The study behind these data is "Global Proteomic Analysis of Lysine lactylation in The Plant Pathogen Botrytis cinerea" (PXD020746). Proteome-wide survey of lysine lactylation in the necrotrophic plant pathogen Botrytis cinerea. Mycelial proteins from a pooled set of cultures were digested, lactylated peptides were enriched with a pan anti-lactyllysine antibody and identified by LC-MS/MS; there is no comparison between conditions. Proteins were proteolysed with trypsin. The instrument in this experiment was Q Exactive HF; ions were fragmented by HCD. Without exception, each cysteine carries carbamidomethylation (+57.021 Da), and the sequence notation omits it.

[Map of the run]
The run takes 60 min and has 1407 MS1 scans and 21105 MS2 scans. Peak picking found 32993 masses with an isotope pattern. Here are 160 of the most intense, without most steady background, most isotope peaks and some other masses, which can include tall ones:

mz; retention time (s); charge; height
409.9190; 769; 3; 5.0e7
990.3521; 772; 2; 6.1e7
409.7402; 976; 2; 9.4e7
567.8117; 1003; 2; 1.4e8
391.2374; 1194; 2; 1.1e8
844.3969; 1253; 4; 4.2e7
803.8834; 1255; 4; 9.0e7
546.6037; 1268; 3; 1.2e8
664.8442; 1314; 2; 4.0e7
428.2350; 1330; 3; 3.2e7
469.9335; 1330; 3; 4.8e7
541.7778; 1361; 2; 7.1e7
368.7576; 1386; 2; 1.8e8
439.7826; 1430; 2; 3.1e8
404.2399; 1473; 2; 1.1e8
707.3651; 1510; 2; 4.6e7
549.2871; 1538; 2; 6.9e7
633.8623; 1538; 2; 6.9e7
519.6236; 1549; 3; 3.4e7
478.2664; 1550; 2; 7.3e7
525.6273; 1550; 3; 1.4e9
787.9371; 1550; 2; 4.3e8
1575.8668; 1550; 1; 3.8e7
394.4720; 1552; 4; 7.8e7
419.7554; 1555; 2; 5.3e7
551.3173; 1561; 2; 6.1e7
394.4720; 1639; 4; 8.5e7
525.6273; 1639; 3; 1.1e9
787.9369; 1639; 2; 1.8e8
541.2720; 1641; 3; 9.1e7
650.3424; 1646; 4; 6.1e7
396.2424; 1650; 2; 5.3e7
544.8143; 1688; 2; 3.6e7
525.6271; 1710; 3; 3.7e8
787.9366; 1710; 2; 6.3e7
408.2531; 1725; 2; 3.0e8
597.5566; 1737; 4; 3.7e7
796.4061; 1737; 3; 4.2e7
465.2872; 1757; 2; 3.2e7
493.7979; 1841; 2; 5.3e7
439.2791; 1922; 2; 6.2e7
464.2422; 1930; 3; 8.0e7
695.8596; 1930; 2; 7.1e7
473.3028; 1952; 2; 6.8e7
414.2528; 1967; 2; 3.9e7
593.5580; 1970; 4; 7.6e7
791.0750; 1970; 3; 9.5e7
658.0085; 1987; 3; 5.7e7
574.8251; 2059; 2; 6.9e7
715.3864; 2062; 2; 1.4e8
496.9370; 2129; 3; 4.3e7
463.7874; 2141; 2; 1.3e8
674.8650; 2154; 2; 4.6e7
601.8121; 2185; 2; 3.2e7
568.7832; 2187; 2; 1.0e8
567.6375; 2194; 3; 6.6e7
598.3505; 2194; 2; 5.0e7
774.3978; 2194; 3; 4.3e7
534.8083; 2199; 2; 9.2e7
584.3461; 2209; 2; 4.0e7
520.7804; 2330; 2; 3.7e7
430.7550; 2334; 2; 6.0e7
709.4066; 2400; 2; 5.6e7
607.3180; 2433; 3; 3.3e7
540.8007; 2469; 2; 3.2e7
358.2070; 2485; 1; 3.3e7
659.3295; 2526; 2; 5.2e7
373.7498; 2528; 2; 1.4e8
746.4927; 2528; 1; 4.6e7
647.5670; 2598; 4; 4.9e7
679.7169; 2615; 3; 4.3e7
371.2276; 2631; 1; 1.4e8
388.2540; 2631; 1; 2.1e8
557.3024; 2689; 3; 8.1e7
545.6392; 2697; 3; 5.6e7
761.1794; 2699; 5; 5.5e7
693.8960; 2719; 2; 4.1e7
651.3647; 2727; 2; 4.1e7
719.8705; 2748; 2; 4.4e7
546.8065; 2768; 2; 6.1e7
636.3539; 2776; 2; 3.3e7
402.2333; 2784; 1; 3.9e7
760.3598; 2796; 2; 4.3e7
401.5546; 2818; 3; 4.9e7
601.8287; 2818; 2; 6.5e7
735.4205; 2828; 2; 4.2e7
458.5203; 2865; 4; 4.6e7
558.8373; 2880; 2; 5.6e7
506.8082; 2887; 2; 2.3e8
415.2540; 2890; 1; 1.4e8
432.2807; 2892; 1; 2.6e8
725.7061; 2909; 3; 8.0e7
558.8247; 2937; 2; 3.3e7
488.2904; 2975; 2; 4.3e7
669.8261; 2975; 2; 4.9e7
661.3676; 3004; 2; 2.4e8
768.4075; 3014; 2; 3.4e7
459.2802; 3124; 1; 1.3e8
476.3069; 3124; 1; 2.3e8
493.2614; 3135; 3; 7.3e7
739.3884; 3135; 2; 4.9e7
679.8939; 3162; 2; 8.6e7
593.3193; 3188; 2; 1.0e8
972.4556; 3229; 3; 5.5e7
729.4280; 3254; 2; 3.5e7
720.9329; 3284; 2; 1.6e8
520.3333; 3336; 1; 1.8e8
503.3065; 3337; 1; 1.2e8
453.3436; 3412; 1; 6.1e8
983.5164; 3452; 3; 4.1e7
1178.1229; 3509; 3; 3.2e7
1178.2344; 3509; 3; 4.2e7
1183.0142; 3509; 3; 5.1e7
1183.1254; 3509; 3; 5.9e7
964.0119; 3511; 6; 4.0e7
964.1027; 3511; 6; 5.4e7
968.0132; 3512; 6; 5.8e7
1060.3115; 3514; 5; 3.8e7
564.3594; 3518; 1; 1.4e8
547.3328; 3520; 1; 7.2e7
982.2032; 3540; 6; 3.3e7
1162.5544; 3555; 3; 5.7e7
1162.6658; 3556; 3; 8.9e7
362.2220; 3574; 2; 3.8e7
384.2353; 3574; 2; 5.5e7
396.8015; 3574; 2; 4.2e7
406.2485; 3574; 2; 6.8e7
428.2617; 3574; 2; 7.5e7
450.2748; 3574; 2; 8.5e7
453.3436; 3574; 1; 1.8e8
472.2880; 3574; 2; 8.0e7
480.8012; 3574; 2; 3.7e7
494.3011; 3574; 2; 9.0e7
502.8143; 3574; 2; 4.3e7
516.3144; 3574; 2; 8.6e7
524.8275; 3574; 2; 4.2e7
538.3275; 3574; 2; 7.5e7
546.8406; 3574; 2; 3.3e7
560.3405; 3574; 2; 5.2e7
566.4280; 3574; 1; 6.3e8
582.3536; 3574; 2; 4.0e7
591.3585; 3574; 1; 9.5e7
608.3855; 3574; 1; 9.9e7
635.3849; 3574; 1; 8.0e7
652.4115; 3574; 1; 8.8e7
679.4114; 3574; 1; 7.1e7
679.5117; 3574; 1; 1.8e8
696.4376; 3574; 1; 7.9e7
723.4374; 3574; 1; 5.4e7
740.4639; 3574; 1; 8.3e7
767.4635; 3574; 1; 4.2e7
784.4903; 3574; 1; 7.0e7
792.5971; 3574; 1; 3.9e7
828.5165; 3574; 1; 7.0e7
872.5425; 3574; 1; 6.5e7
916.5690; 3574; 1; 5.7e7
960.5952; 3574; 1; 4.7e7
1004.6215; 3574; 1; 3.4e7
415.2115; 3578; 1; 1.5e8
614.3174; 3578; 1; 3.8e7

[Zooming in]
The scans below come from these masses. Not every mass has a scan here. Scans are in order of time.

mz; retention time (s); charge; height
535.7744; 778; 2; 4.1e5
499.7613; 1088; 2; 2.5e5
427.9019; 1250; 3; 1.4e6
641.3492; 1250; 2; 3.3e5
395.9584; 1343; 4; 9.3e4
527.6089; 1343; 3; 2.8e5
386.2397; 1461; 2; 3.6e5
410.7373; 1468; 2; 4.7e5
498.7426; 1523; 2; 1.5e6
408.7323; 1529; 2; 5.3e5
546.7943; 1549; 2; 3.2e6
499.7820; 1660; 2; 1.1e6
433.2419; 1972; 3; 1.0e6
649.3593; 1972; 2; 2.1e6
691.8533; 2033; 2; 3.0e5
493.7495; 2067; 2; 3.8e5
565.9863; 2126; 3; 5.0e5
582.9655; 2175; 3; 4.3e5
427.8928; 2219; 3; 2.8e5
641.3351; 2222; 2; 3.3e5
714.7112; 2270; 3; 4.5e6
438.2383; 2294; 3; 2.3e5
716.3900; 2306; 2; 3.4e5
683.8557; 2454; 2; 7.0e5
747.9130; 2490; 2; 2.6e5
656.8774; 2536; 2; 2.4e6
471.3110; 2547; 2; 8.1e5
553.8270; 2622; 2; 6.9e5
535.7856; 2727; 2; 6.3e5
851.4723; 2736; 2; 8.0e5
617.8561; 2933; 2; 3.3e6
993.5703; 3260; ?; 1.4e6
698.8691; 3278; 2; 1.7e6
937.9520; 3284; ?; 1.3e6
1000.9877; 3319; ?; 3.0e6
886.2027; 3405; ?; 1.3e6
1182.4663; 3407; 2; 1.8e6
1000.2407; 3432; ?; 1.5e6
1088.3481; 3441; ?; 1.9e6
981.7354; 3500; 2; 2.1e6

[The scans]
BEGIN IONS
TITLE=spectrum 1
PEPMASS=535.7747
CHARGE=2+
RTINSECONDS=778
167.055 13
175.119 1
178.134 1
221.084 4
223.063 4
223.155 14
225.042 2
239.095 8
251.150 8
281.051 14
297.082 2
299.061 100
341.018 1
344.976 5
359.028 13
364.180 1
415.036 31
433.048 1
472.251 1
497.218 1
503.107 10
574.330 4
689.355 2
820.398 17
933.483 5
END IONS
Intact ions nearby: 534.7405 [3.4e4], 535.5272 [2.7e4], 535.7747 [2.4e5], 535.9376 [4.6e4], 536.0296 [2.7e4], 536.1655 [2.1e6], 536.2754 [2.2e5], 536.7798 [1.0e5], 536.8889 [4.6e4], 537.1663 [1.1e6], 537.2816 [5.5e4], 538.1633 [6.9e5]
Matches:
#1 HIMDQGK[+86.0368]R - high
Assigned peaks:
y1	175.119
a2	223.155
b2	251.150
b3-H2O	364.180
b4	497.218
y4	574.330
y5	689.355
y6	820.398
y7	933.483

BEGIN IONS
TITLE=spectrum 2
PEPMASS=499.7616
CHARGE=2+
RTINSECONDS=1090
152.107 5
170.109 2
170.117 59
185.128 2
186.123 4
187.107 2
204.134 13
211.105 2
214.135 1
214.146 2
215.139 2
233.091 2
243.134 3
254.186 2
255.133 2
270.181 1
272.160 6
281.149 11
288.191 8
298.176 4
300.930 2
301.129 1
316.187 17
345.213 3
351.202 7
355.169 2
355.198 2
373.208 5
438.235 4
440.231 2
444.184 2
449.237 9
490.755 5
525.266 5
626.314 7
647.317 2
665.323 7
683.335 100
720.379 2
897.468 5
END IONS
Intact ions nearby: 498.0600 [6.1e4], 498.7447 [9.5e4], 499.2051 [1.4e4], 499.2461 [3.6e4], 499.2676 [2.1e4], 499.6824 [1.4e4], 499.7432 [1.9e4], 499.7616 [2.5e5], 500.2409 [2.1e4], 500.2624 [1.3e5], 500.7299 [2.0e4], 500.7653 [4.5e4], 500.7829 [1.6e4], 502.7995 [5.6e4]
Matches:
#1 TK[+86.0368]GTSSFGK - high
Assigned peaks:
y2-H2O	186.123
y2-NH3	187.107
y2	204.134
y4-NH3^2	211.105
K[+86.0368]G internal	272.160
b5^2	281.149
a2	288.191
b2-H2O	298.176
b2	316.187
a3	345.213
y3	351.202
b3-H2O	355.198
b3	373.208
y4	438.235
y8-H2O^2	440.231
y8^2	449.237
parent-H2O^2	490.755
y5	525.266
y6	626.314
y7-H2O	665.323
y7	683.335
y8	897.468

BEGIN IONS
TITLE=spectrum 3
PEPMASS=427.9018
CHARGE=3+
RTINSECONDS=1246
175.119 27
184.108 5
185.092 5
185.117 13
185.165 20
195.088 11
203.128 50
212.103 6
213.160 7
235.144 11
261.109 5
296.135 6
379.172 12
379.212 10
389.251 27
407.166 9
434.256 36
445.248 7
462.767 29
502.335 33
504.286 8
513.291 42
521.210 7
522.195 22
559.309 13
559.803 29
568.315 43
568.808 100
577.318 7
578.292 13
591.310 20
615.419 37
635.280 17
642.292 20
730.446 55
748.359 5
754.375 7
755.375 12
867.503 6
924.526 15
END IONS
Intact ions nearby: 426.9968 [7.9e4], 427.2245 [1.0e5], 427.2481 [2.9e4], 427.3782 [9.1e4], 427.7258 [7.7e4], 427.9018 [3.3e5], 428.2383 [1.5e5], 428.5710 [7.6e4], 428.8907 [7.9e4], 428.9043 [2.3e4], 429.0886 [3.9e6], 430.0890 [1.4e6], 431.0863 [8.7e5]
Matches:
#1 GAQTGHDLLK[+86.0368]R - high
Assigned peaks:
y1	175.119
GH internal	195.088
TGH internal	296.135
y2	389.251
y6^2	434.256
y7^2	462.767
y3	502.335
y8-H2O^2	504.286
y8^2	513.291
y9-H2O^2	568.315
y9-NH3^2	568.808
y9^2	577.318
y4	615.419
y5	730.446
y6	867.503
y7	924.526

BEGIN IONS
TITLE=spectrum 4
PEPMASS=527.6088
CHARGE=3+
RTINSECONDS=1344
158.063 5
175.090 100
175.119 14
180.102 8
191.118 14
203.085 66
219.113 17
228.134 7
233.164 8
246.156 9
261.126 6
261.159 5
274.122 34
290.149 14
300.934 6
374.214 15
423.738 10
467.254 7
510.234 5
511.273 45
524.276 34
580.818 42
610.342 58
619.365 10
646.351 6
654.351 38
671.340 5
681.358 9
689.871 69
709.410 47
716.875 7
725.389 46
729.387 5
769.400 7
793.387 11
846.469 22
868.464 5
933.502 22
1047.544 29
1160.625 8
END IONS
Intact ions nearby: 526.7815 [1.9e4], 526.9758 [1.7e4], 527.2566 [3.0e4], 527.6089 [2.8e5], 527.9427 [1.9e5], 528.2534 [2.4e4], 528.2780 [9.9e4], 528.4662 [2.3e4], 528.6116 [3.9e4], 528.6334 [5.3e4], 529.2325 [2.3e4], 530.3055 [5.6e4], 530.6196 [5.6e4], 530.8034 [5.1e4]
Matches:
#1 MAAFINSHVVHQAR - very high
Assigned peaks:
a2	175.090
y1	175.119
AF-CO internal	191.118
b2	203.085
AF internal	219.113
IN internal	228.134
FI-CO internal	233.164
y2	246.156
FI internal	261.159
b3	274.122
AAF internal	290.149
y3	374.214
y7^2	423.738
y8^2	467.254
y4	511.273
y9^2	524.276
y10^2	580.818
y5	610.342
y11^2	654.351
y12-NH3^2	681.358
y12^2	689.871
y6	709.410
y13-NH3^2	716.875
y13^2	725.389
y7	846.469
y8	933.502
y9	1047.544
y10	1160.625

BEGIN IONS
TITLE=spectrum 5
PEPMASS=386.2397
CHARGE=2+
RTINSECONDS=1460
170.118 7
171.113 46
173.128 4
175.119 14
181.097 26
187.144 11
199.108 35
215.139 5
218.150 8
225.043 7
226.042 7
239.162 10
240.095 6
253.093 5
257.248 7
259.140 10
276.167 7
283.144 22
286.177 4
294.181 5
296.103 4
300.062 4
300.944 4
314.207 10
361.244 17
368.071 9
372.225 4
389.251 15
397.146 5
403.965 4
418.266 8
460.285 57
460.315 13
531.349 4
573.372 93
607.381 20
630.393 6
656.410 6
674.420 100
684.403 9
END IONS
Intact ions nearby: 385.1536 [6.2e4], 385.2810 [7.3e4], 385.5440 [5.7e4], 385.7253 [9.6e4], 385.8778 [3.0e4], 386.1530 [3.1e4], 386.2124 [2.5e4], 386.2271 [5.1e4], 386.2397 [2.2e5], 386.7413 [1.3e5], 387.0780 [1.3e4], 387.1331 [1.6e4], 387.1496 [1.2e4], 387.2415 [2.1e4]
Matches:
#1 PTIAITR - very high
Assigned peaks:
a2	171.113
y1	175.119
b2-H2O	181.097
TI-CO internal	187.144
b2	199.108
TI internal	215.139
y2-NH3	259.140
y2	276.167
TIA internal	286.177
b3-H2O	294.181
y3-NH3	372.225
y3	389.251
y4	460.285
y5	573.372
y6-H2O	656.410
y6	674.420

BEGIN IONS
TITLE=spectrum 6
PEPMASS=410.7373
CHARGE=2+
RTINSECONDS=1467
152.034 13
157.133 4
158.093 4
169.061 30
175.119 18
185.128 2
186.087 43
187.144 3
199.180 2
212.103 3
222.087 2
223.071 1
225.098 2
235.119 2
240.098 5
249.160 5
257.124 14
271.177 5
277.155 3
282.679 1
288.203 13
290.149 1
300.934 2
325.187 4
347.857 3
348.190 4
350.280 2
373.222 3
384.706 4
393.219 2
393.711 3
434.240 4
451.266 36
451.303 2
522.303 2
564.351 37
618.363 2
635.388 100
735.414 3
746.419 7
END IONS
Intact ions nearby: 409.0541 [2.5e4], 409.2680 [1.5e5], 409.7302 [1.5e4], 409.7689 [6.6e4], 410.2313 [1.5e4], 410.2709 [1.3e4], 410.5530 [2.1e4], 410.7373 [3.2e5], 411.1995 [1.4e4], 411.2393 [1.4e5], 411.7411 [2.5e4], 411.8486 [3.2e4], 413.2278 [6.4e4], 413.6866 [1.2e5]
Matches:
#1 GQALYIR - high
Assigned peaks:
AL-CO internal	157.133
a2	158.093
b2-NH3	169.061
y1	175.119
AL internal	185.128
b2	186.087
b3-NH3	240.098
LY-CO internal	249.160
b3	257.124
y2-NH3	271.177
LY internal	277.155
y4^2	282.679
y2	288.203
ALY internal	348.190
y3-NH3	434.240
y3	451.266
y4	564.351
y5-NH3	618.363
y5	635.388
y6-NH3	746.419

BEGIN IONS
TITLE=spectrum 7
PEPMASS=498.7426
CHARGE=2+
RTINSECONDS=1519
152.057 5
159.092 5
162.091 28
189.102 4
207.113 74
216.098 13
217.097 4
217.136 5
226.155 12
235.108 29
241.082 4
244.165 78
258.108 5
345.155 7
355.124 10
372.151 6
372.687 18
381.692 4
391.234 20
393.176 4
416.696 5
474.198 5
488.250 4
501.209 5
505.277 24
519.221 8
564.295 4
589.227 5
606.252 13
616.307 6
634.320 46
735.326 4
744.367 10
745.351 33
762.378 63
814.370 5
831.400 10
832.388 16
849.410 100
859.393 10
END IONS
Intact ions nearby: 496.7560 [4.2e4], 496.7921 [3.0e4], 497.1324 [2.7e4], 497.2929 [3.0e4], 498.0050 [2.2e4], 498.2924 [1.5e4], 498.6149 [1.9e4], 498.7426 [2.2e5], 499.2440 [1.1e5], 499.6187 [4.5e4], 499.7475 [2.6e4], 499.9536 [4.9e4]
Matches:
#1 FSQENFPK - very high
Assigned peaks:
a2	207.113
SQ internal	216.098
b2-H2O	217.097
y2-H2O	226.155
b2	235.108
y2	244.165
QE internal	258.108
b3-H2O	345.155
QEN internal	372.151
y6-H2O^2	372.687
y6^2	381.692
y3	391.234
y7-NH3^2	416.696
b4-H2O	474.198
y4-NH3	488.250
y4	505.277
QENF internal	519.221
b5-NH3	589.227
b5	606.252
y5-H2O	616.307
y5	634.320
y6-H2O	744.367
y6-NH3	745.351
y6	762.378
y7-H2O	831.400
y7-NH3	832.388
y7	849.410

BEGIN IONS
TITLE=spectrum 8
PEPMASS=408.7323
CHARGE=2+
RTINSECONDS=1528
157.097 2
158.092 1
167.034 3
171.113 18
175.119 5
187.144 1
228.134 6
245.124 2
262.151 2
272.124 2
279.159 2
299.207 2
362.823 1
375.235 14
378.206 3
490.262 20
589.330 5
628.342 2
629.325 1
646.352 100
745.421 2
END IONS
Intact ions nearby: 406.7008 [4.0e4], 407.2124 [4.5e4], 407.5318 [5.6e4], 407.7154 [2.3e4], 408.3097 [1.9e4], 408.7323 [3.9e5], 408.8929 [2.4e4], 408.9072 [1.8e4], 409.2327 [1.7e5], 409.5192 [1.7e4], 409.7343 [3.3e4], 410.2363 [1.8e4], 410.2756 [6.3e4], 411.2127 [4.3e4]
Matches:
#1 AVGVDLSR - very high
Assigned peaks:
VG internal	157.097
y1-NH3	158.092
b2	171.113
y1	175.119
b3	228.134
y2-NH3	245.124
y2	262.151
GVD internal	272.124
y3	375.235
y4	490.262
y5	589.330
y6-H2O	628.342
y6-NH3	629.325
y6	646.352
y7	745.421

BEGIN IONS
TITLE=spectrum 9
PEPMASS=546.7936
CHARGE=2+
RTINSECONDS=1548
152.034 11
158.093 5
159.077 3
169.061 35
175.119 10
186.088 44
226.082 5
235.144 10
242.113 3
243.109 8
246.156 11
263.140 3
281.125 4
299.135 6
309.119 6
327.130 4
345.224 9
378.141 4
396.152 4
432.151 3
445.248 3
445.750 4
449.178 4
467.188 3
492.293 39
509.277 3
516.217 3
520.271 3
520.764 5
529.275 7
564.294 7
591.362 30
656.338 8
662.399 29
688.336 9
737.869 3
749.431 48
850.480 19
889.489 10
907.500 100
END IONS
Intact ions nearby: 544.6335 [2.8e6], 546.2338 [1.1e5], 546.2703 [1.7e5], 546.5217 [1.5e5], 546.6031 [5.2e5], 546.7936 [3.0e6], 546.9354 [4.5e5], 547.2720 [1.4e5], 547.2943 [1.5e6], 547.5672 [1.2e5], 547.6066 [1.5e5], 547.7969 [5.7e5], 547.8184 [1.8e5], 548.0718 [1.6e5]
Matches:
#1 GQGTSAVFVAR - very high
Assigned peaks:
a2	158.093
GT internal	159.077
b2-NH3	169.061
y1	175.119
b2	186.088
b3-NH3	226.082
b3	243.109
y2	246.156
b4-NH3	327.130
y3	345.224
y9-H2O^2	445.248
y4	492.293
y10-H2O^2	509.277
y5	591.362
y6	662.399
y7	749.431
y8	850.480
y9-H2O	889.489
y9	907.500

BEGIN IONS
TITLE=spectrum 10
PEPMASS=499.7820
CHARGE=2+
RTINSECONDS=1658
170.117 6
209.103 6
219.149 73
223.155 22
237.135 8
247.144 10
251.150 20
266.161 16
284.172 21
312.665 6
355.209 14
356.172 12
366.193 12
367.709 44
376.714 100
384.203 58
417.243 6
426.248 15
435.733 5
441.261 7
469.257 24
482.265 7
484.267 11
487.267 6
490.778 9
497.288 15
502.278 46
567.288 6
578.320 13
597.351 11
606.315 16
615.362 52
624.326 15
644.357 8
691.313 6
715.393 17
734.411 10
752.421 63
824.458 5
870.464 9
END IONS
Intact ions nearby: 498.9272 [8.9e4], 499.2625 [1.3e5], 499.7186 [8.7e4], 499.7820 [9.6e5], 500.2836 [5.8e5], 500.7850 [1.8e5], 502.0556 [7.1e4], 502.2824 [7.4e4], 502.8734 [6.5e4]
Matches:
#1 FVHIFAHK - very high
Assigned peaks:
AH internal	209.103
a2	219.149
HI-CO internal	223.155
VH internal	237.135
b2	247.144
HI internal	251.150
y2-H2O	266.161
y2	284.172
y3	355.209
FAH internal	356.172
b3-H2O	366.193
y6^2	376.714
b3	384.203
y7^2	426.248
HIFA internal	469.257
y4-H2O	484.267
parent-H2O^2	490.778
b4	497.288
y4	502.278
y5	615.362
b5	644.357
b6	715.393
y6	752.421

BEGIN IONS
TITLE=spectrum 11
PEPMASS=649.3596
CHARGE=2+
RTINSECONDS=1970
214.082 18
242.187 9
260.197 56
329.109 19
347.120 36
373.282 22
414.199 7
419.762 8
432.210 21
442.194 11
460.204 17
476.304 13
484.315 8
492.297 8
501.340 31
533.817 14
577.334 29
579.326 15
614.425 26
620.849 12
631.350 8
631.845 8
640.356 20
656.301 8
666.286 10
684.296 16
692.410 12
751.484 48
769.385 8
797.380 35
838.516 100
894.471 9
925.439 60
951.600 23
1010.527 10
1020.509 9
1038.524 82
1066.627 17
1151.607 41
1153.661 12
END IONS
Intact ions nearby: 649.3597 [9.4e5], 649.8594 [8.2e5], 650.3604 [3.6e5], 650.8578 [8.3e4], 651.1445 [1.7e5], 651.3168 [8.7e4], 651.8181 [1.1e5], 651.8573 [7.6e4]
Matches:
#1 GSSDLSHIQIIK - very high
Assigned peaks:
b3-H2O	214.082
y2-H2O	242.187
y2	260.197
b4-H2O	329.109
b4	347.120
y3	373.282
y7^2	419.762
a5	432.210
b5-H2O	442.194
b5	460.204
y8^2	476.304
y4-NH3	484.315
HIQI internal	492.297
y4	501.340
y9^2	533.817
y10^2	577.334
y5	614.425
y11^2	620.849
parent-H2O^2	640.356
a7	656.301
b7-H2O	666.286
b7	684.296
y6	751.484
a8	769.385
b8	797.380
y7	838.516
b9	925.439
y8	951.600
a10	1010.527
b10-H2O	1020.509
b10	1038.524
y9	1066.627
b11	1151.607
y10	1153.661

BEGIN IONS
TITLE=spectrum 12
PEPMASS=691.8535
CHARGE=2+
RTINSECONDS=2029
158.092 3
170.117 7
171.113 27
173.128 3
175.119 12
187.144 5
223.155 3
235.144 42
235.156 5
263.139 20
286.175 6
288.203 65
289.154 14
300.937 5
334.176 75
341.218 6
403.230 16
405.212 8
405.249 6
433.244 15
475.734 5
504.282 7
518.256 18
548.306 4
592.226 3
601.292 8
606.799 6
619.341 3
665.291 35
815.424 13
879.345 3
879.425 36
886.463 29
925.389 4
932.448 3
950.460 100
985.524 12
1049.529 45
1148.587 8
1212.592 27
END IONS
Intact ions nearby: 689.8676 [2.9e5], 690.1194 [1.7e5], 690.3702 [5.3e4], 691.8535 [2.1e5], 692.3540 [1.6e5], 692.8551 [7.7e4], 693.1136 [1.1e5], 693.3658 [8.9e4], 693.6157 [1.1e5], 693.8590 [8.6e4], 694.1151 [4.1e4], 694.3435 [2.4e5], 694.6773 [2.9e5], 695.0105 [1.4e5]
Matches:
#1 AVYVAK[+86.0368]M[+15.9949]DDIR - high
Assigned peaks:
y1-NH3	158.092
b2	171.113
y1	175.119
VY-CO internal	235.144
VY internal	263.139
AK[+86.0368] internal	286.175
y2	288.203
b3	334.176
y3	403.230
a4	405.249
b4	433.244
y7^2	475.734
b5	504.282
y4	518.256
YVAK[+86.0368] internal	548.306
K[+86.0368]M[+15.9949]DD internal	592.226
y5-CH4SO	601.292
y9^2	606.799
y5	665.291
y6-CH4SO	815.424
y6	879.425
y7-CH4SO	886.463
y7-H2O	932.448
y7	950.460
y8-CH4SO	985.524
y8	1049.529
y9-CH4SO	1148.587
y9	1212.592

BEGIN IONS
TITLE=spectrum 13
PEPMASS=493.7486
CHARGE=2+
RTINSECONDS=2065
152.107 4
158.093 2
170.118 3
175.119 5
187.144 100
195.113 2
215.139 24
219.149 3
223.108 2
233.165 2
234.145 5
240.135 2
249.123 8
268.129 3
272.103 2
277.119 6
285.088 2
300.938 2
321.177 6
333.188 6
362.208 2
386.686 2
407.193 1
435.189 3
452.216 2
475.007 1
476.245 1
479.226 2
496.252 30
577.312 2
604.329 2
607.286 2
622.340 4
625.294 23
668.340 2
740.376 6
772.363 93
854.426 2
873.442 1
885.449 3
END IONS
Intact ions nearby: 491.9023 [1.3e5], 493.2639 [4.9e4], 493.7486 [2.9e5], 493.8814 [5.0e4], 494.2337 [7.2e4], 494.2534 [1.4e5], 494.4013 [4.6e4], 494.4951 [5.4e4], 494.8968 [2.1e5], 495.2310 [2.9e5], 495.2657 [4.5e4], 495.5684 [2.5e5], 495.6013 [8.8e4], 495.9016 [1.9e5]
Matches:
#1 TLFEYGTR - high
Assigned peaks:
y1-NH3	158.093
y1	175.119
a2	187.144
b2	215.139
FE-CO internal	249.123
FE internal	277.119
y3	333.188
b3	362.208
y6^2	386.686
y4-NH3	479.226
y4	496.252
y5-H2O	607.286
y5	625.294
y6	772.363
y7	885.449

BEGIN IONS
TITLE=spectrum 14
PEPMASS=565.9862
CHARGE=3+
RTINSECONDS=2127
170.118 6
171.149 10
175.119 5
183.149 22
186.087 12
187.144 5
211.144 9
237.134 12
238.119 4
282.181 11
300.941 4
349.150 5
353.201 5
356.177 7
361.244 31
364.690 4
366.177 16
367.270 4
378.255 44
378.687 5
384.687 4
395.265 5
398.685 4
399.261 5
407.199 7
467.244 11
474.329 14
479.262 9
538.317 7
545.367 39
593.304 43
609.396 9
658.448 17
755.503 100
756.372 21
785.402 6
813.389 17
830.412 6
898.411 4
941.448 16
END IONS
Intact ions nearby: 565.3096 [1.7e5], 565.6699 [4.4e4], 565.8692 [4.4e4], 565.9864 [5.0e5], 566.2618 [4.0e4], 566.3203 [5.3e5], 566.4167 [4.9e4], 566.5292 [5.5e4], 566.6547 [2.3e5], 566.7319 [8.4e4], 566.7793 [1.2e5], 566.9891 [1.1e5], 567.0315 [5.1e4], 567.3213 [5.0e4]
Matches:
#1 VHEINYGQPLAIK[+86.0368]K - high
Assigned peaks:
PL-CO internal	183.149
GQ internal	186.087
PL internal	211.144
b2	237.134
PLA internal	282.181
YGQ internal	349.150
y2	361.244
b3	366.177
y6^2	378.255
b6^2	378.687
PLAI internal	395.265
b7-NH3^2	398.685
AIK[+86.0368] internal	399.261
b7^2	407.199
y3	474.329
b4	479.262
y4	545.367
b5	593.304
PLAIK[+86.0368] internal	609.396
y5	658.448
y6	755.503
b6	756.372
b7	813.389
b8	941.448

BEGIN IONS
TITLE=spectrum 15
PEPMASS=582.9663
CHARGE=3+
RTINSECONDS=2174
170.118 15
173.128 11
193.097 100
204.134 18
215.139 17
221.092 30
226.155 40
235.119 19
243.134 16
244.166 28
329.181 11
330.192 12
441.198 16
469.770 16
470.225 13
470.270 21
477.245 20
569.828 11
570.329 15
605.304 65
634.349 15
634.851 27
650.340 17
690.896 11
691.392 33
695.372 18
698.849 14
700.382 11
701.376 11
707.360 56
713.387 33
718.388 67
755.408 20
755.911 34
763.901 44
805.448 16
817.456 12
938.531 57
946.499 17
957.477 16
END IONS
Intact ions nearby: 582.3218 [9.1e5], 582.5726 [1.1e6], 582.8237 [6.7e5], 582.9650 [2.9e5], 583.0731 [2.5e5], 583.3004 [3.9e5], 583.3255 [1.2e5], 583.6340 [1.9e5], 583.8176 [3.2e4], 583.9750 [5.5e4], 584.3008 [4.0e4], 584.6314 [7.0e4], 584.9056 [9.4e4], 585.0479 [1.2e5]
Matches:
#1 GYINK[+86.0368]QHELTSWGK - low
Assigned peaks:
a2	193.097
y2	204.134
b2	221.092
y4	477.245
y10^2	650.340
y11-NH3^2	698.849
y11^2	707.360
y12^2	763.901
y8	957.477

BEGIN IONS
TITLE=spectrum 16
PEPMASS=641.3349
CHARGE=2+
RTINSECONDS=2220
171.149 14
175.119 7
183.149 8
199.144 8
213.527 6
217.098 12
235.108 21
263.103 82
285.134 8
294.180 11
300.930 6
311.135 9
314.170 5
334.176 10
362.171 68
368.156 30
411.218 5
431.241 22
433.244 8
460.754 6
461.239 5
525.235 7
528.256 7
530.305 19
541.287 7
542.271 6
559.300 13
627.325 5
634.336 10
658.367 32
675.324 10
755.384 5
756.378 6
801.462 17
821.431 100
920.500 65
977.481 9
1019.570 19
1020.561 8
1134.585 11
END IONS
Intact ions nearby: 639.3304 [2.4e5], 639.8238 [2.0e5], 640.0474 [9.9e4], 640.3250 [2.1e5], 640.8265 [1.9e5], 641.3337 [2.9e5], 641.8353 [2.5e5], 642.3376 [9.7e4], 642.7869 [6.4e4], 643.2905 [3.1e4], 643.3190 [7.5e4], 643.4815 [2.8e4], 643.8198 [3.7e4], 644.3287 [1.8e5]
Matches:
#1 FDVVYVQHFK - very high
Assigned peaks:
VV-CO internal	171.149
VV internal	199.144
a2	235.108
b2	263.103
HF internal	285.134
y2	294.180
DVV internal	314.170
a3	334.176
b3	362.171
y6^2	411.218
y3	431.241
a4	433.244
y7^2	460.754
b4	461.239
YVQH internal	528.256
y4-H2O	541.287
y4-NH3	542.271
y4	559.300
y5	658.367
y6	821.431
y7	920.500
y8	1019.570
y9	1134.585

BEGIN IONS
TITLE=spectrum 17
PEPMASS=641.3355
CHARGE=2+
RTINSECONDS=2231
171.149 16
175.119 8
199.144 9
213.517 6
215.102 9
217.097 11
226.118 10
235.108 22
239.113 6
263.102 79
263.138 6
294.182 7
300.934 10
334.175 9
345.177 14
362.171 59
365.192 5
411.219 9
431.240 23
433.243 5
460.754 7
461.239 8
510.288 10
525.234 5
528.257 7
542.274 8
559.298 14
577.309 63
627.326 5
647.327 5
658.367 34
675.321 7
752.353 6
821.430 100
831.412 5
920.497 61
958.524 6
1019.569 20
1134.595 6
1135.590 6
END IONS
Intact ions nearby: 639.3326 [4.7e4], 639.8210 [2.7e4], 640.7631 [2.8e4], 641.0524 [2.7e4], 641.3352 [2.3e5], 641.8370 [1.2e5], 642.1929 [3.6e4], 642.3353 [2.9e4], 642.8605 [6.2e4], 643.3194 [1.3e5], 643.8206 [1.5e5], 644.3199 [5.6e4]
Same precursor as scan 16 and at about the same time. Shared peaks include that scan's y4, y5, y6, y6^2, y7, y7^2, y8 and y9.
Matches:
#1 FDVVYVQHFK - very high
Assigned peaks:
VV-CO internal	171.149
VV internal	199.144
DV internal	215.102
a2	235.108
b2	263.102
VY internal	263.138
y2	294.182
a3	334.175
b3	362.171
VQH internal	365.192
y6^2	411.219
y3	431.240
a4	433.243
y7^2	460.754
b4	461.239
y8^2	510.288
YVQH internal	528.257
y4-NH3	542.274
y4	559.298
y5	658.367
y6	821.430
y7	920.497
y8	1019.569
y9	1134.595
y9 13C	1135.590

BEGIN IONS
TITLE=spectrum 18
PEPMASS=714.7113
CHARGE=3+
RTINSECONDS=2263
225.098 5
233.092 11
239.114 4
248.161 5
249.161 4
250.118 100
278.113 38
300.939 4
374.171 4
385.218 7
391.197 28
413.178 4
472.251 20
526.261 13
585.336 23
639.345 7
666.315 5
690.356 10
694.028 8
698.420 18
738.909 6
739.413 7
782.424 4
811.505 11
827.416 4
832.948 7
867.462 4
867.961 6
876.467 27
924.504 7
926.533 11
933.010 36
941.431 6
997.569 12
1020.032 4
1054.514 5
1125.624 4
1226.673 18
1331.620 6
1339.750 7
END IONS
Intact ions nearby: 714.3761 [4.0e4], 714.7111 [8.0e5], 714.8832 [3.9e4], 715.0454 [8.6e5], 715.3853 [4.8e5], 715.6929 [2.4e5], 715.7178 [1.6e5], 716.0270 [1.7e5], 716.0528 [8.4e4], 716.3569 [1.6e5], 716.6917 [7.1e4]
Matches:
#1 NYLSTSHITQADLLISHTK - very high
Assigned peaks:
SH internal	225.098
HT internal	239.114
y2	248.161
a2	250.118
b2	278.113
b3-NH3	374.171
y3	385.218
b3	391.197
STSH internal	413.178
y4	472.251
y5	585.336
b6	666.315
y6	698.420
y13^2	738.909
y13^2 13C	739.413
y14^2	782.424
y7	811.505
y15^2	832.948
y16-H2O^2	867.462
y16-NH3^2	867.961
y16^2	876.467
y17-NH3^2	924.504
y8	926.533
y17^2	933.010
y9	997.569
y10	1125.624
y11	1226.673
b12	1331.620
y12	1339.750

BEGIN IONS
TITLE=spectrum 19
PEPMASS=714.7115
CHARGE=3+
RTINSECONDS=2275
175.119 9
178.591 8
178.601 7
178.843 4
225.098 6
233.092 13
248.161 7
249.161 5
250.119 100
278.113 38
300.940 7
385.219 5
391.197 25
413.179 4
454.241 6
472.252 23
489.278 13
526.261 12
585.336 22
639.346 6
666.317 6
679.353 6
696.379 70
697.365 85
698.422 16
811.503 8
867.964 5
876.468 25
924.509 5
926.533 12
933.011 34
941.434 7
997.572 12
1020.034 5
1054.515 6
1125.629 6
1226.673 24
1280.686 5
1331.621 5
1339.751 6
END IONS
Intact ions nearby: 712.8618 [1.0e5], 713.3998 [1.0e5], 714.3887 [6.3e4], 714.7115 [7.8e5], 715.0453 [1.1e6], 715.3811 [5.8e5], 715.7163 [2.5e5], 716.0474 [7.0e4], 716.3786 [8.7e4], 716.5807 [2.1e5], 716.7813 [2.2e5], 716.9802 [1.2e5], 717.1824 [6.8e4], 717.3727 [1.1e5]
Same precursor as scan 18 and at about the same time. The peaks in common include scan 18's y7, y8, y9, y10, y11, y12, y16^2 and y17^2.
Matches:
#1 NYLSTSHITQADLLISHTK - very high
Assigned peaks:
SH internal	225.098
y2	248.161
a2	250.119
b2	278.113
y3	385.219
b3	391.197
STSH internal	413.179
y4-H2O	454.241
y4	472.252
y5	585.336
b6	666.317
y6	698.422
y7	811.503
y16-NH3^2	867.964
y16^2	876.468
y8	926.533
y17^2	933.011
y9	997.572
y10	1125.629
y11	1226.673
b12	1331.621
y12	1339.751

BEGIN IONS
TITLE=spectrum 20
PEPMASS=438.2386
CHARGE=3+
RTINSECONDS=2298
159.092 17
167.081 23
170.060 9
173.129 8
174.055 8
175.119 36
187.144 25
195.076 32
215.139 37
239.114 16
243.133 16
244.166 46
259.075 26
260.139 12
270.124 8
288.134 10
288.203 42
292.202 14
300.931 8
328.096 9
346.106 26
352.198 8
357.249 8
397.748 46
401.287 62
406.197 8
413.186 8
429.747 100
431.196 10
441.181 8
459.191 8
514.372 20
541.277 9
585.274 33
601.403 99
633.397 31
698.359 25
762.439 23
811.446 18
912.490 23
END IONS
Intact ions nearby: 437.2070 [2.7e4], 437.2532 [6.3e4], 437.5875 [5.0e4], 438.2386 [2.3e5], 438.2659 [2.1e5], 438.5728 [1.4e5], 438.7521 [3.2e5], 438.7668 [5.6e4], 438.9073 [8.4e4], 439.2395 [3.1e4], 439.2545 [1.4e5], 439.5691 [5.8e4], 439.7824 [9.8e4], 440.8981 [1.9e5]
Matches:
#1 ITWTLLGHSER - very high
Assigned peaks:
imm W	159.092
y1	175.119
a2	187.144
b2	215.139
y9-NH3^2	541.277
y5	585.274
y6	698.359
y7	811.446
y8	912.490

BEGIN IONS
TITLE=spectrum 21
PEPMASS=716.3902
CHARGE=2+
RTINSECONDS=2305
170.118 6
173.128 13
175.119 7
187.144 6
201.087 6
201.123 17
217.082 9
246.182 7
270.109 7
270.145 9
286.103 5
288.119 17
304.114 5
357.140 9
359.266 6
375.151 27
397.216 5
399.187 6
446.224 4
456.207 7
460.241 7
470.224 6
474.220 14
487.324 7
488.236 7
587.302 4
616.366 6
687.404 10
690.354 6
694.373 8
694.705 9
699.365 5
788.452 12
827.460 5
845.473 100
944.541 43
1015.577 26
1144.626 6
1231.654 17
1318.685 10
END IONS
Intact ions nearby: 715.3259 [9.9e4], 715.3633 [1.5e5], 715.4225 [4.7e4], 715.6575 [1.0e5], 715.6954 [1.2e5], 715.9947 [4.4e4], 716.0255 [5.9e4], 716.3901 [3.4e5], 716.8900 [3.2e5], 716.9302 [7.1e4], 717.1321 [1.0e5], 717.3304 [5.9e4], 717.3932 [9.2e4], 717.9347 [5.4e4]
Matches:
#1 ISSEAVGTAEQLVK - very high
Assigned peaks:
a2	173.128
EA internal	201.087
b2	201.123
SE internal	217.082
y2	246.182
SEA-H2O internal	270.109
b3-H2O	270.145
SSE-H2O internal	286.103
SEA internal	288.119
SSE internal	304.114
y3	359.266
SSEA internal	375.151
b4-H2O	399.187
a5	460.241
b5-H2O	470.224
y4	487.324
b5	488.236
b6	587.302
y5	616.366
y6	687.404
y7	788.452
y8-H2O	827.460
y8	845.473
y9	944.541
y10	1015.577
y11	1144.626
y12	1231.654
y13	1318.685

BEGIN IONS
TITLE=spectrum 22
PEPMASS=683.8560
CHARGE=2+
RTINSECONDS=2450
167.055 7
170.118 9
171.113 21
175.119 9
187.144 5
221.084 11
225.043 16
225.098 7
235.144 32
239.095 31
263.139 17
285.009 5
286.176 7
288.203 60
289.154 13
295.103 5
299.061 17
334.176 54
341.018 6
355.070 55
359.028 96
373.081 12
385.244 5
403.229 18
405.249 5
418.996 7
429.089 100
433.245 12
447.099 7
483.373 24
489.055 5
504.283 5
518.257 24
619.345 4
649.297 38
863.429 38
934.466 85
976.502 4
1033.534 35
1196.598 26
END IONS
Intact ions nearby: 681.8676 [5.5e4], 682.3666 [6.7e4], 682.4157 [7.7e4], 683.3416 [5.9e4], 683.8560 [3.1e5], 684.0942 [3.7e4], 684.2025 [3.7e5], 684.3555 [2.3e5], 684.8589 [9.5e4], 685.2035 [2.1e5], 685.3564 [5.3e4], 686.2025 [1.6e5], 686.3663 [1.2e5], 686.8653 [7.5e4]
Relative to scan 12, the neutral mass is about 16.00 Da lighter. Recurring here: scan 12's b2, b3, b4, b5, y1, y2, y3 and y4. Moved by the same mass: scan 12's y5 to 649.297, y6 to 863.429, y7 to 934.466, y8 to 1033.534, y9 to 1196.598.
Matches:
#1 AVYVAK[+86.0368]MDDIR - high
Assigned peaks:
b2	171.113
y1	175.119
VY-CO internal	235.144
VY internal	263.139
AK[+86.0368] internal	286.176
y2	288.203
b3	334.176
VAK[+86.0368] internal	385.244
y3	403.229
a4	405.249
b4	433.245
b5	504.283
y4	518.257
y5	649.297
y6	863.429
y7	934.466
y8	1033.534
y9	1196.598

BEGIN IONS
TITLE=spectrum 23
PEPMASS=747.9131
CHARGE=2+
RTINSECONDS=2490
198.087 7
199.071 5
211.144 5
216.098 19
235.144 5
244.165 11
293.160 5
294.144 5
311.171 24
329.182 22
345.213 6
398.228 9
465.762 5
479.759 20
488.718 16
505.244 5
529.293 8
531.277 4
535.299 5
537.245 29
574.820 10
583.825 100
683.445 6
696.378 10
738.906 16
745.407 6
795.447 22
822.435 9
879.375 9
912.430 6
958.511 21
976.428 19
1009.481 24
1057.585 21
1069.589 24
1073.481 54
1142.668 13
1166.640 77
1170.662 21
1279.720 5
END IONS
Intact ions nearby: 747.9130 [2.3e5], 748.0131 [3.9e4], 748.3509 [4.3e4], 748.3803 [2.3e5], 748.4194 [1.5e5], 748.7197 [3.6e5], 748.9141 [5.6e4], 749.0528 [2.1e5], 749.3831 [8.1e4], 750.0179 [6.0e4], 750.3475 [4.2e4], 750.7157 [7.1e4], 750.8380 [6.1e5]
Matches:
#1 QSLPPNLTIADTPK - high
Assigned peaks:
b2-H2O	198.087
b2-NH3	199.071
LP internal	211.144
b2	216.098
y2	244.165
b3-H2O	311.171
b3	329.182
y3	345.213
y5	531.277
y10^2	535.299
y11-H2O^2	574.820
y11^2	583.825
parent-H2O^2	738.906
y7	745.407
y10	1069.589
y11	1166.640
y12	1279.720

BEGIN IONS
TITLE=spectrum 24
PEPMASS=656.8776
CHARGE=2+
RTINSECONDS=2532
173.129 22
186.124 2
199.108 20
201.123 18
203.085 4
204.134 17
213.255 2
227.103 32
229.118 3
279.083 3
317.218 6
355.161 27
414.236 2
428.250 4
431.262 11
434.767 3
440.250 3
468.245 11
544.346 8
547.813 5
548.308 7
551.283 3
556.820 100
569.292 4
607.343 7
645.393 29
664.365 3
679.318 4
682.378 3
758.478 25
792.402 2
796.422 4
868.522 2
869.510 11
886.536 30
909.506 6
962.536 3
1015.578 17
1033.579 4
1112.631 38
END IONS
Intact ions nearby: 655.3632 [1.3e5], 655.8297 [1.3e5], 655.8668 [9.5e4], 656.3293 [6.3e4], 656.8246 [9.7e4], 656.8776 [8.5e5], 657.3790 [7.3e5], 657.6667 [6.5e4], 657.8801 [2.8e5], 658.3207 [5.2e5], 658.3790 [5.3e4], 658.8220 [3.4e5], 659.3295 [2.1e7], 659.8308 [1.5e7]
Matches:
#1 VTPEQITINIGK - very high
Assigned peaks:
a2	173.129
y2-H2O	186.124
TP internal	199.108
b2	201.123
y2	204.134
PE internal	227.103
y3	317.218
PEQ internal	355.161
y4-NH3	414.236
y4	431.262
y8-H2O^2	434.767
PEQI internal	468.245
y5	544.346
y10-H2O^2	547.813
y10-NH3^2	548.308
y10^2	556.820
PEQIT internal	569.292
y11^2	607.343
y6	645.393
PEQITI internal	682.378
y7	758.478
y8-H2O	868.522
y8-NH3	869.510
y8	886.536
y9	1015.578
y10	1112.631

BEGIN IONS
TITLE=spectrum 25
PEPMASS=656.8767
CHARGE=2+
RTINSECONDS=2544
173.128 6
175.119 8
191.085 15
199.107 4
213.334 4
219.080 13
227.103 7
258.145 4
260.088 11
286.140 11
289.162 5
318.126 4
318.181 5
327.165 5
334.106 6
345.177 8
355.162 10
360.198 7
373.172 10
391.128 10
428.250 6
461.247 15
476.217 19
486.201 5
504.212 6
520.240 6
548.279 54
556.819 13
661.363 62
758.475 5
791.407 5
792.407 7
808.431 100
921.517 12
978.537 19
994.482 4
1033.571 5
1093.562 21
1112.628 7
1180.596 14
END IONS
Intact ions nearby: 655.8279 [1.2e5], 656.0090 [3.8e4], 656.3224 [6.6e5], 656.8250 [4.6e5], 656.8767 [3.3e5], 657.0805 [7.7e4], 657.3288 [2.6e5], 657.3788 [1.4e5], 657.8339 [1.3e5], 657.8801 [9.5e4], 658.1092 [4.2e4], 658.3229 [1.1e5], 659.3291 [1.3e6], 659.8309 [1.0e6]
Same precursor as scan 24 and at about the same time. Recurring here: that scan's y7, y10 and y10^2.
Matches:
#1 VTPEQITINIGK - low
#2 PETAVSRLQRR - very low
Assigned peaks for the first candidate:
a2	173.128
y10^2	556.819
y7	758.475
b9-H2O	978.537
y10	1112.628

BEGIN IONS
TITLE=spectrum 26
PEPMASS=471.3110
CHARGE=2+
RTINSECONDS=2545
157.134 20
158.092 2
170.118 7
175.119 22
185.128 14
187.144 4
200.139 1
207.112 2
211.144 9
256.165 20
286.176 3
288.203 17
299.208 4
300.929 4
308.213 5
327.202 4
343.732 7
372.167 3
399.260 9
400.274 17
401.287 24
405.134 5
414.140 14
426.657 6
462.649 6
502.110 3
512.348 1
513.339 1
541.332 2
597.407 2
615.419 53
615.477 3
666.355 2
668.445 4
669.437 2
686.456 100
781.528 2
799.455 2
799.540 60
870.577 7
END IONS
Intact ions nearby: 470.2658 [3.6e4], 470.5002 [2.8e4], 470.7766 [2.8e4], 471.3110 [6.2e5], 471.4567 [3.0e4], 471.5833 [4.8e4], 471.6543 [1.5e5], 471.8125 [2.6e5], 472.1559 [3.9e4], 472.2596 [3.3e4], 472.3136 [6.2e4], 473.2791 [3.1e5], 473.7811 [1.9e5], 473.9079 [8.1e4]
Matches:
#1 AALAK[+86.0368]LLR - high
Assigned peaks:
AL-CO internal	157.134
y1-NH3	158.092
y1	175.119
AL internal	185.128
b3	256.165
AK[+86.0368] internal	286.176
y2	288.203
a4	299.208
y4^2	308.213
b4	327.202
y5^2	343.732
LAK[+86.0368] internal	399.260
y6^2	400.274
y3	401.287
LAK[+86.0368]L internal	512.348
a5	513.339
b5	541.332
y4-H2O	597.407
y4	615.419
y5	686.456
y6	799.540
y7	870.577

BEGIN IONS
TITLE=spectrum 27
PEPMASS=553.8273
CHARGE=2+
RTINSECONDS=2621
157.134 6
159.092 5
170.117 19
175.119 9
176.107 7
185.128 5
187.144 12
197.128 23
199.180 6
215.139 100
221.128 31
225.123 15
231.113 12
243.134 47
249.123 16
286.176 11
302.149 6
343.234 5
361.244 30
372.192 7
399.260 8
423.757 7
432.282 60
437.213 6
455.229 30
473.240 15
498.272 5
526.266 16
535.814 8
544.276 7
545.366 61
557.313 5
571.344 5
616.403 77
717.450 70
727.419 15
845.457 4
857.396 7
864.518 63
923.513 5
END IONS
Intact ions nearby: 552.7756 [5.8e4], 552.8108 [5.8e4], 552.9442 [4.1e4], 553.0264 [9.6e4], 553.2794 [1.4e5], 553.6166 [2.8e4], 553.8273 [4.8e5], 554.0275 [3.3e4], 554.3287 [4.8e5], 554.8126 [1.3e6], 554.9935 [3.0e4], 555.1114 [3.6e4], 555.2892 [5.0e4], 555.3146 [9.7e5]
Matches:
#1 ELFTAIAK[+86.0368]K - high
Assigned peaks:
AI-CO internal	157.134
AI internal	185.128
a2	215.139
FT-CO internal	221.128
b2-H2O	225.123
FT-H2O internal	231.113
b2	243.134
FT internal	249.123
AK[+86.0368] internal	286.176
y2-H2O	343.234
y2	361.244
b3-H2O	372.192
IAK[+86.0368] internal	399.260
y7-H2O^2	423.757
y3	432.282
b4-H2O	473.240
b5-H2O	544.276
y4	545.366
y5	616.403
y6	717.450
y7	864.518

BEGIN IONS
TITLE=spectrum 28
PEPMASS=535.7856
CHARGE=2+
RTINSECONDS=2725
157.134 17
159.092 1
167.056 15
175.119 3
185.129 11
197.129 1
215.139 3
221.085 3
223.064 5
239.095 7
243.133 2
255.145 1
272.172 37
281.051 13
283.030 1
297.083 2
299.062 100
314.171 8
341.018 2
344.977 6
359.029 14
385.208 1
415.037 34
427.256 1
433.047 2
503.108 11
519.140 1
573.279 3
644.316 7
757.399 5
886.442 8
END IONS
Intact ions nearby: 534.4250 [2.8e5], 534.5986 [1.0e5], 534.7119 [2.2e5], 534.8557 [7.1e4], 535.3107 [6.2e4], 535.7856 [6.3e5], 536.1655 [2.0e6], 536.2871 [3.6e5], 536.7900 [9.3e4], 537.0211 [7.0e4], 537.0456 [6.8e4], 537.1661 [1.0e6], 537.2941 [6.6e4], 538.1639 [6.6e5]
Matches:
#1 AIEIAWDPR - very high
Assigned peaks:
a2	157.134
imm W	159.092
y1	175.119
b2	185.129
y2-NH3	255.145
y2	272.172
b3	314.171
b4	427.256
y4	573.279
y5	644.316
y6	757.399
y7	886.442

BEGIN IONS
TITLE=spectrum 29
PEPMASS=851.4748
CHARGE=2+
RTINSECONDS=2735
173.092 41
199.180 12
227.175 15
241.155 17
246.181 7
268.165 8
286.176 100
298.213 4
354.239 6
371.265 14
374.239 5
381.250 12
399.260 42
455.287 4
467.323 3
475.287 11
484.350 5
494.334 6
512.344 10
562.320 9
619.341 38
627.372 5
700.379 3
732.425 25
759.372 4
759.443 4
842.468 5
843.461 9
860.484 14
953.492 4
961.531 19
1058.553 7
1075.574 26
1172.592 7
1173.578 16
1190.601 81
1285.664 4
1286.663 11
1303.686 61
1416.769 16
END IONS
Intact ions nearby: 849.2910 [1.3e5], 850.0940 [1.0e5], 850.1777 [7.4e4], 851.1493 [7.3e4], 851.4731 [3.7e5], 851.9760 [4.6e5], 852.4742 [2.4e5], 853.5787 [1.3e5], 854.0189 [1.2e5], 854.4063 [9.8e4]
Matches:
#1 TALLLDNTQLGSTQVK - very high
Assigned peaks:
b2	173.092
LL-CO internal	199.180
LL internal	227.175
y2	246.181
b3-H2O	268.165
b3	286.176
ALL internal	298.213
a4	371.265
y3	374.239
b4-H2O	381.250
b4	399.260
LLLD internal	455.287
y4	475.287
a5	484.350
b5-H2O	494.334
b5	512.344
y5	562.320
y6	619.341
b6	627.372
y13-NH3^2	700.379
y7	732.425
b8	842.468
y8-NH3	843.461
y8	860.484
b9-NH3	953.492
y9	961.531
y10-NH3	1058.553
y10	1075.574
y11-H2O	1172.592
y11-NH3	1173.578
y11	1190.601
y12-H2O	1285.664
y12-NH3	1286.663
y12	1303.686
y13	1416.769

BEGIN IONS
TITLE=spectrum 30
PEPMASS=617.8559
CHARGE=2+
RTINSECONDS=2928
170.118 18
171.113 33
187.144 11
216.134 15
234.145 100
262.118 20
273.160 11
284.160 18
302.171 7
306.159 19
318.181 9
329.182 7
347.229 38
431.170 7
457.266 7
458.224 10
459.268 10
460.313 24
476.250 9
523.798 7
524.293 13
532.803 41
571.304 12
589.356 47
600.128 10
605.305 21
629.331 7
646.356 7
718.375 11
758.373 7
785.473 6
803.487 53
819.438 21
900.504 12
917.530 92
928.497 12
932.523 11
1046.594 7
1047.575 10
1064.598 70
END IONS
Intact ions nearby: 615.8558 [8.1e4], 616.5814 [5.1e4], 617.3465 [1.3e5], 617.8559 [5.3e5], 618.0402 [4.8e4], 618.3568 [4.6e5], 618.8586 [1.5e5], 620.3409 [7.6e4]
Matches:
#1 GLFNK[+86.0368]ELISK - high
Assigned peaks:
b2	171.113
y2-H2O	216.134
y2	234.145
FN internal	262.118
b3	318.181
NK[+86.0368] internal	329.182
y3	347.229
K[+86.0368]EL internal	457.266
NK[+86.0368]E internal	458.224
y7^2	459.268
y4	460.313
FNK[+86.0368] internal	476.250
y8-H2O^2	523.798
y8-NH3^2	524.293
y8^2	532.803
NK[+86.0368]EL internal	571.304
y5	589.356
b5-NH3	629.331
b5	646.356
b6-NH3	758.373
y6-H2O	785.473
y6	803.487
y7-NH3	900.504
y7	917.530
y8-H2O	1046.594
y8-NH3	1047.575
y8	1064.598

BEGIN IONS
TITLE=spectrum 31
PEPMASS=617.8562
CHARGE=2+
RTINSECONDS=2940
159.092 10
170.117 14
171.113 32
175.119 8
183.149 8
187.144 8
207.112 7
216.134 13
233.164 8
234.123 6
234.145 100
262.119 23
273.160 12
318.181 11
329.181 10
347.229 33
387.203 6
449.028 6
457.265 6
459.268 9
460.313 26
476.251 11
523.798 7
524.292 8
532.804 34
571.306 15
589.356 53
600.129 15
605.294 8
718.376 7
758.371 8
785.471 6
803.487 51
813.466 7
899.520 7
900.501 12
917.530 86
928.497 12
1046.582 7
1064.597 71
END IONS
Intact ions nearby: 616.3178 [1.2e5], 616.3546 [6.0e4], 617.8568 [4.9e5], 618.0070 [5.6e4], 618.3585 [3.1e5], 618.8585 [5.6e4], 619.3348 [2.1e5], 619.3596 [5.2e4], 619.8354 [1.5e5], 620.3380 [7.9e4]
The same precursor as scan 30 and at about the same time. The peaks in common include that scan's y3, y4, y5, y6, y7, y7^2, y8 and y8^2.
Matches:
#1 GLFNK[+86.0368]ELISK - high
Assigned peaks:
b2	171.113
y2-H2O	216.134
FN-CO internal	234.123
y2	234.145
FN internal	262.119
b3	318.181
NK[+86.0368] internal	329.181
y3	347.229
K[+86.0368]EL internal	457.265
y7^2	459.268
y4	460.313
FNK[+86.0368] internal	476.251
y8-H2O^2	523.798
y8-NH3^2	524.292
y8^2	532.804
NK[+86.0368]EL internal	571.306
y5	589.356
FNK[+86.0368]E internal	605.294
b6-NH3	758.371
y6-H2O	785.471
y6	803.487
y7-H2O	899.520
y7-NH3	900.501
y7	917.530
y8-H2O	1046.582
y8	1064.597

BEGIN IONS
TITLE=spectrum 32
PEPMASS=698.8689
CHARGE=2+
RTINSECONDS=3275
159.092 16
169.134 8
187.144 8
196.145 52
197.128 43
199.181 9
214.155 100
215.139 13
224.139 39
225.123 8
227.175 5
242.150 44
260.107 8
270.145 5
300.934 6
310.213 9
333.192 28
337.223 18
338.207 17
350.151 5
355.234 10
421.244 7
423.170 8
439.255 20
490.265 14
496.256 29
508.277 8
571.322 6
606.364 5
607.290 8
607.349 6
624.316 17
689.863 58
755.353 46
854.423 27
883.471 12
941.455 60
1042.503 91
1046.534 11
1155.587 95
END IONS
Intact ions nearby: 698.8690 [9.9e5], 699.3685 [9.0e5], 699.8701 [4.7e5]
Matches:
#1 QIITSVMQYWK - very high
Assigned peaks:
imm W	159.092
IT-CO internal	187.144
IT-H2O internal	197.128
II-CO internal	199.181
a2	214.155
IT internal	215.139
b2-H2O	224.139
b2-NH3	225.123
II internal	227.175
b2	242.150
MQ internal	260.107
y2	333.192
b3-H2O	337.223
b3-NH3	338.207
YW internal	350.151
b3	355.234
MQY internal	423.170
b4-NH3	439.255
y3	496.256
y4-NH3	607.290
y4	624.316
parent-H2O^2	689.863
y5	755.353
y6	854.423
b8-H2O	883.471
y7	941.455
y8	1042.503
b9-H2O	1046.534
y9	1155.587

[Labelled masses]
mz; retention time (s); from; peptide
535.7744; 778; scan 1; HIMDQGK[+86.0368]R
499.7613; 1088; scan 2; TK[+86.0368]GTSSFGK
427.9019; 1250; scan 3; GAQTGHDLLK[+86.0368]R
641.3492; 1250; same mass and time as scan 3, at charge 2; GAQTGHDLLK[+86.0368]R
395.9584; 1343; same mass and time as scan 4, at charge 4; MAAFINSHVVHQAR
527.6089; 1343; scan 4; MAAFINSHVVHQAR
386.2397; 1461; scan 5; PTIAITR
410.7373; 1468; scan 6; GQALYIR
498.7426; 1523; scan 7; FSQENFPK
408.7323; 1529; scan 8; AVGVDLSR
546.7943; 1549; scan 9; GQGTSAVFVAR
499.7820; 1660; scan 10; FVHIFAHK
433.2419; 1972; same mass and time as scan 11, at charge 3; GSSDLSHIQIIK
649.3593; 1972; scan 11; GSSDLSHIQIIK
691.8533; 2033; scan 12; AVYVAK[+86.0368]M[+15.9949]DDIR
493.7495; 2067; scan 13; TLFEYGTR
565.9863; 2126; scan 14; VHEINYGQPLAIK[+86.0368]K
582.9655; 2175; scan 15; GYINK[+86.0368]QHELTSWGK (only a guess)
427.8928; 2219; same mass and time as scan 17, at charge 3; FDVVYVQHFK
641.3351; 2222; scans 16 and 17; FDVVYVQHFK
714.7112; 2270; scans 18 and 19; NYLSTSHITQADLLISHTK
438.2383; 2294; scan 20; ITWTLLGHSER
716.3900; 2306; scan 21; ISSEAVGTAEQLVK
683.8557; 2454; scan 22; AVYVAK[+86.0368]MDDIR
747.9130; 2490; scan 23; QSLPPNLTIADTPK
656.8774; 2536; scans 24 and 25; VTPEQITINIGK
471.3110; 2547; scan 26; AALAK[+86.0368]LLR
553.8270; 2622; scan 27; ELFTAIAK[+86.0368]K
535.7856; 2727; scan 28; AIEIAWDPR
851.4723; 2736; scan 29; TALLLDNTQLGSTQVK
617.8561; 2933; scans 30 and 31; GLFNK[+86.0368]ELISK
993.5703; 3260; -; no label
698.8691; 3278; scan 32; QIITSVMQYWK
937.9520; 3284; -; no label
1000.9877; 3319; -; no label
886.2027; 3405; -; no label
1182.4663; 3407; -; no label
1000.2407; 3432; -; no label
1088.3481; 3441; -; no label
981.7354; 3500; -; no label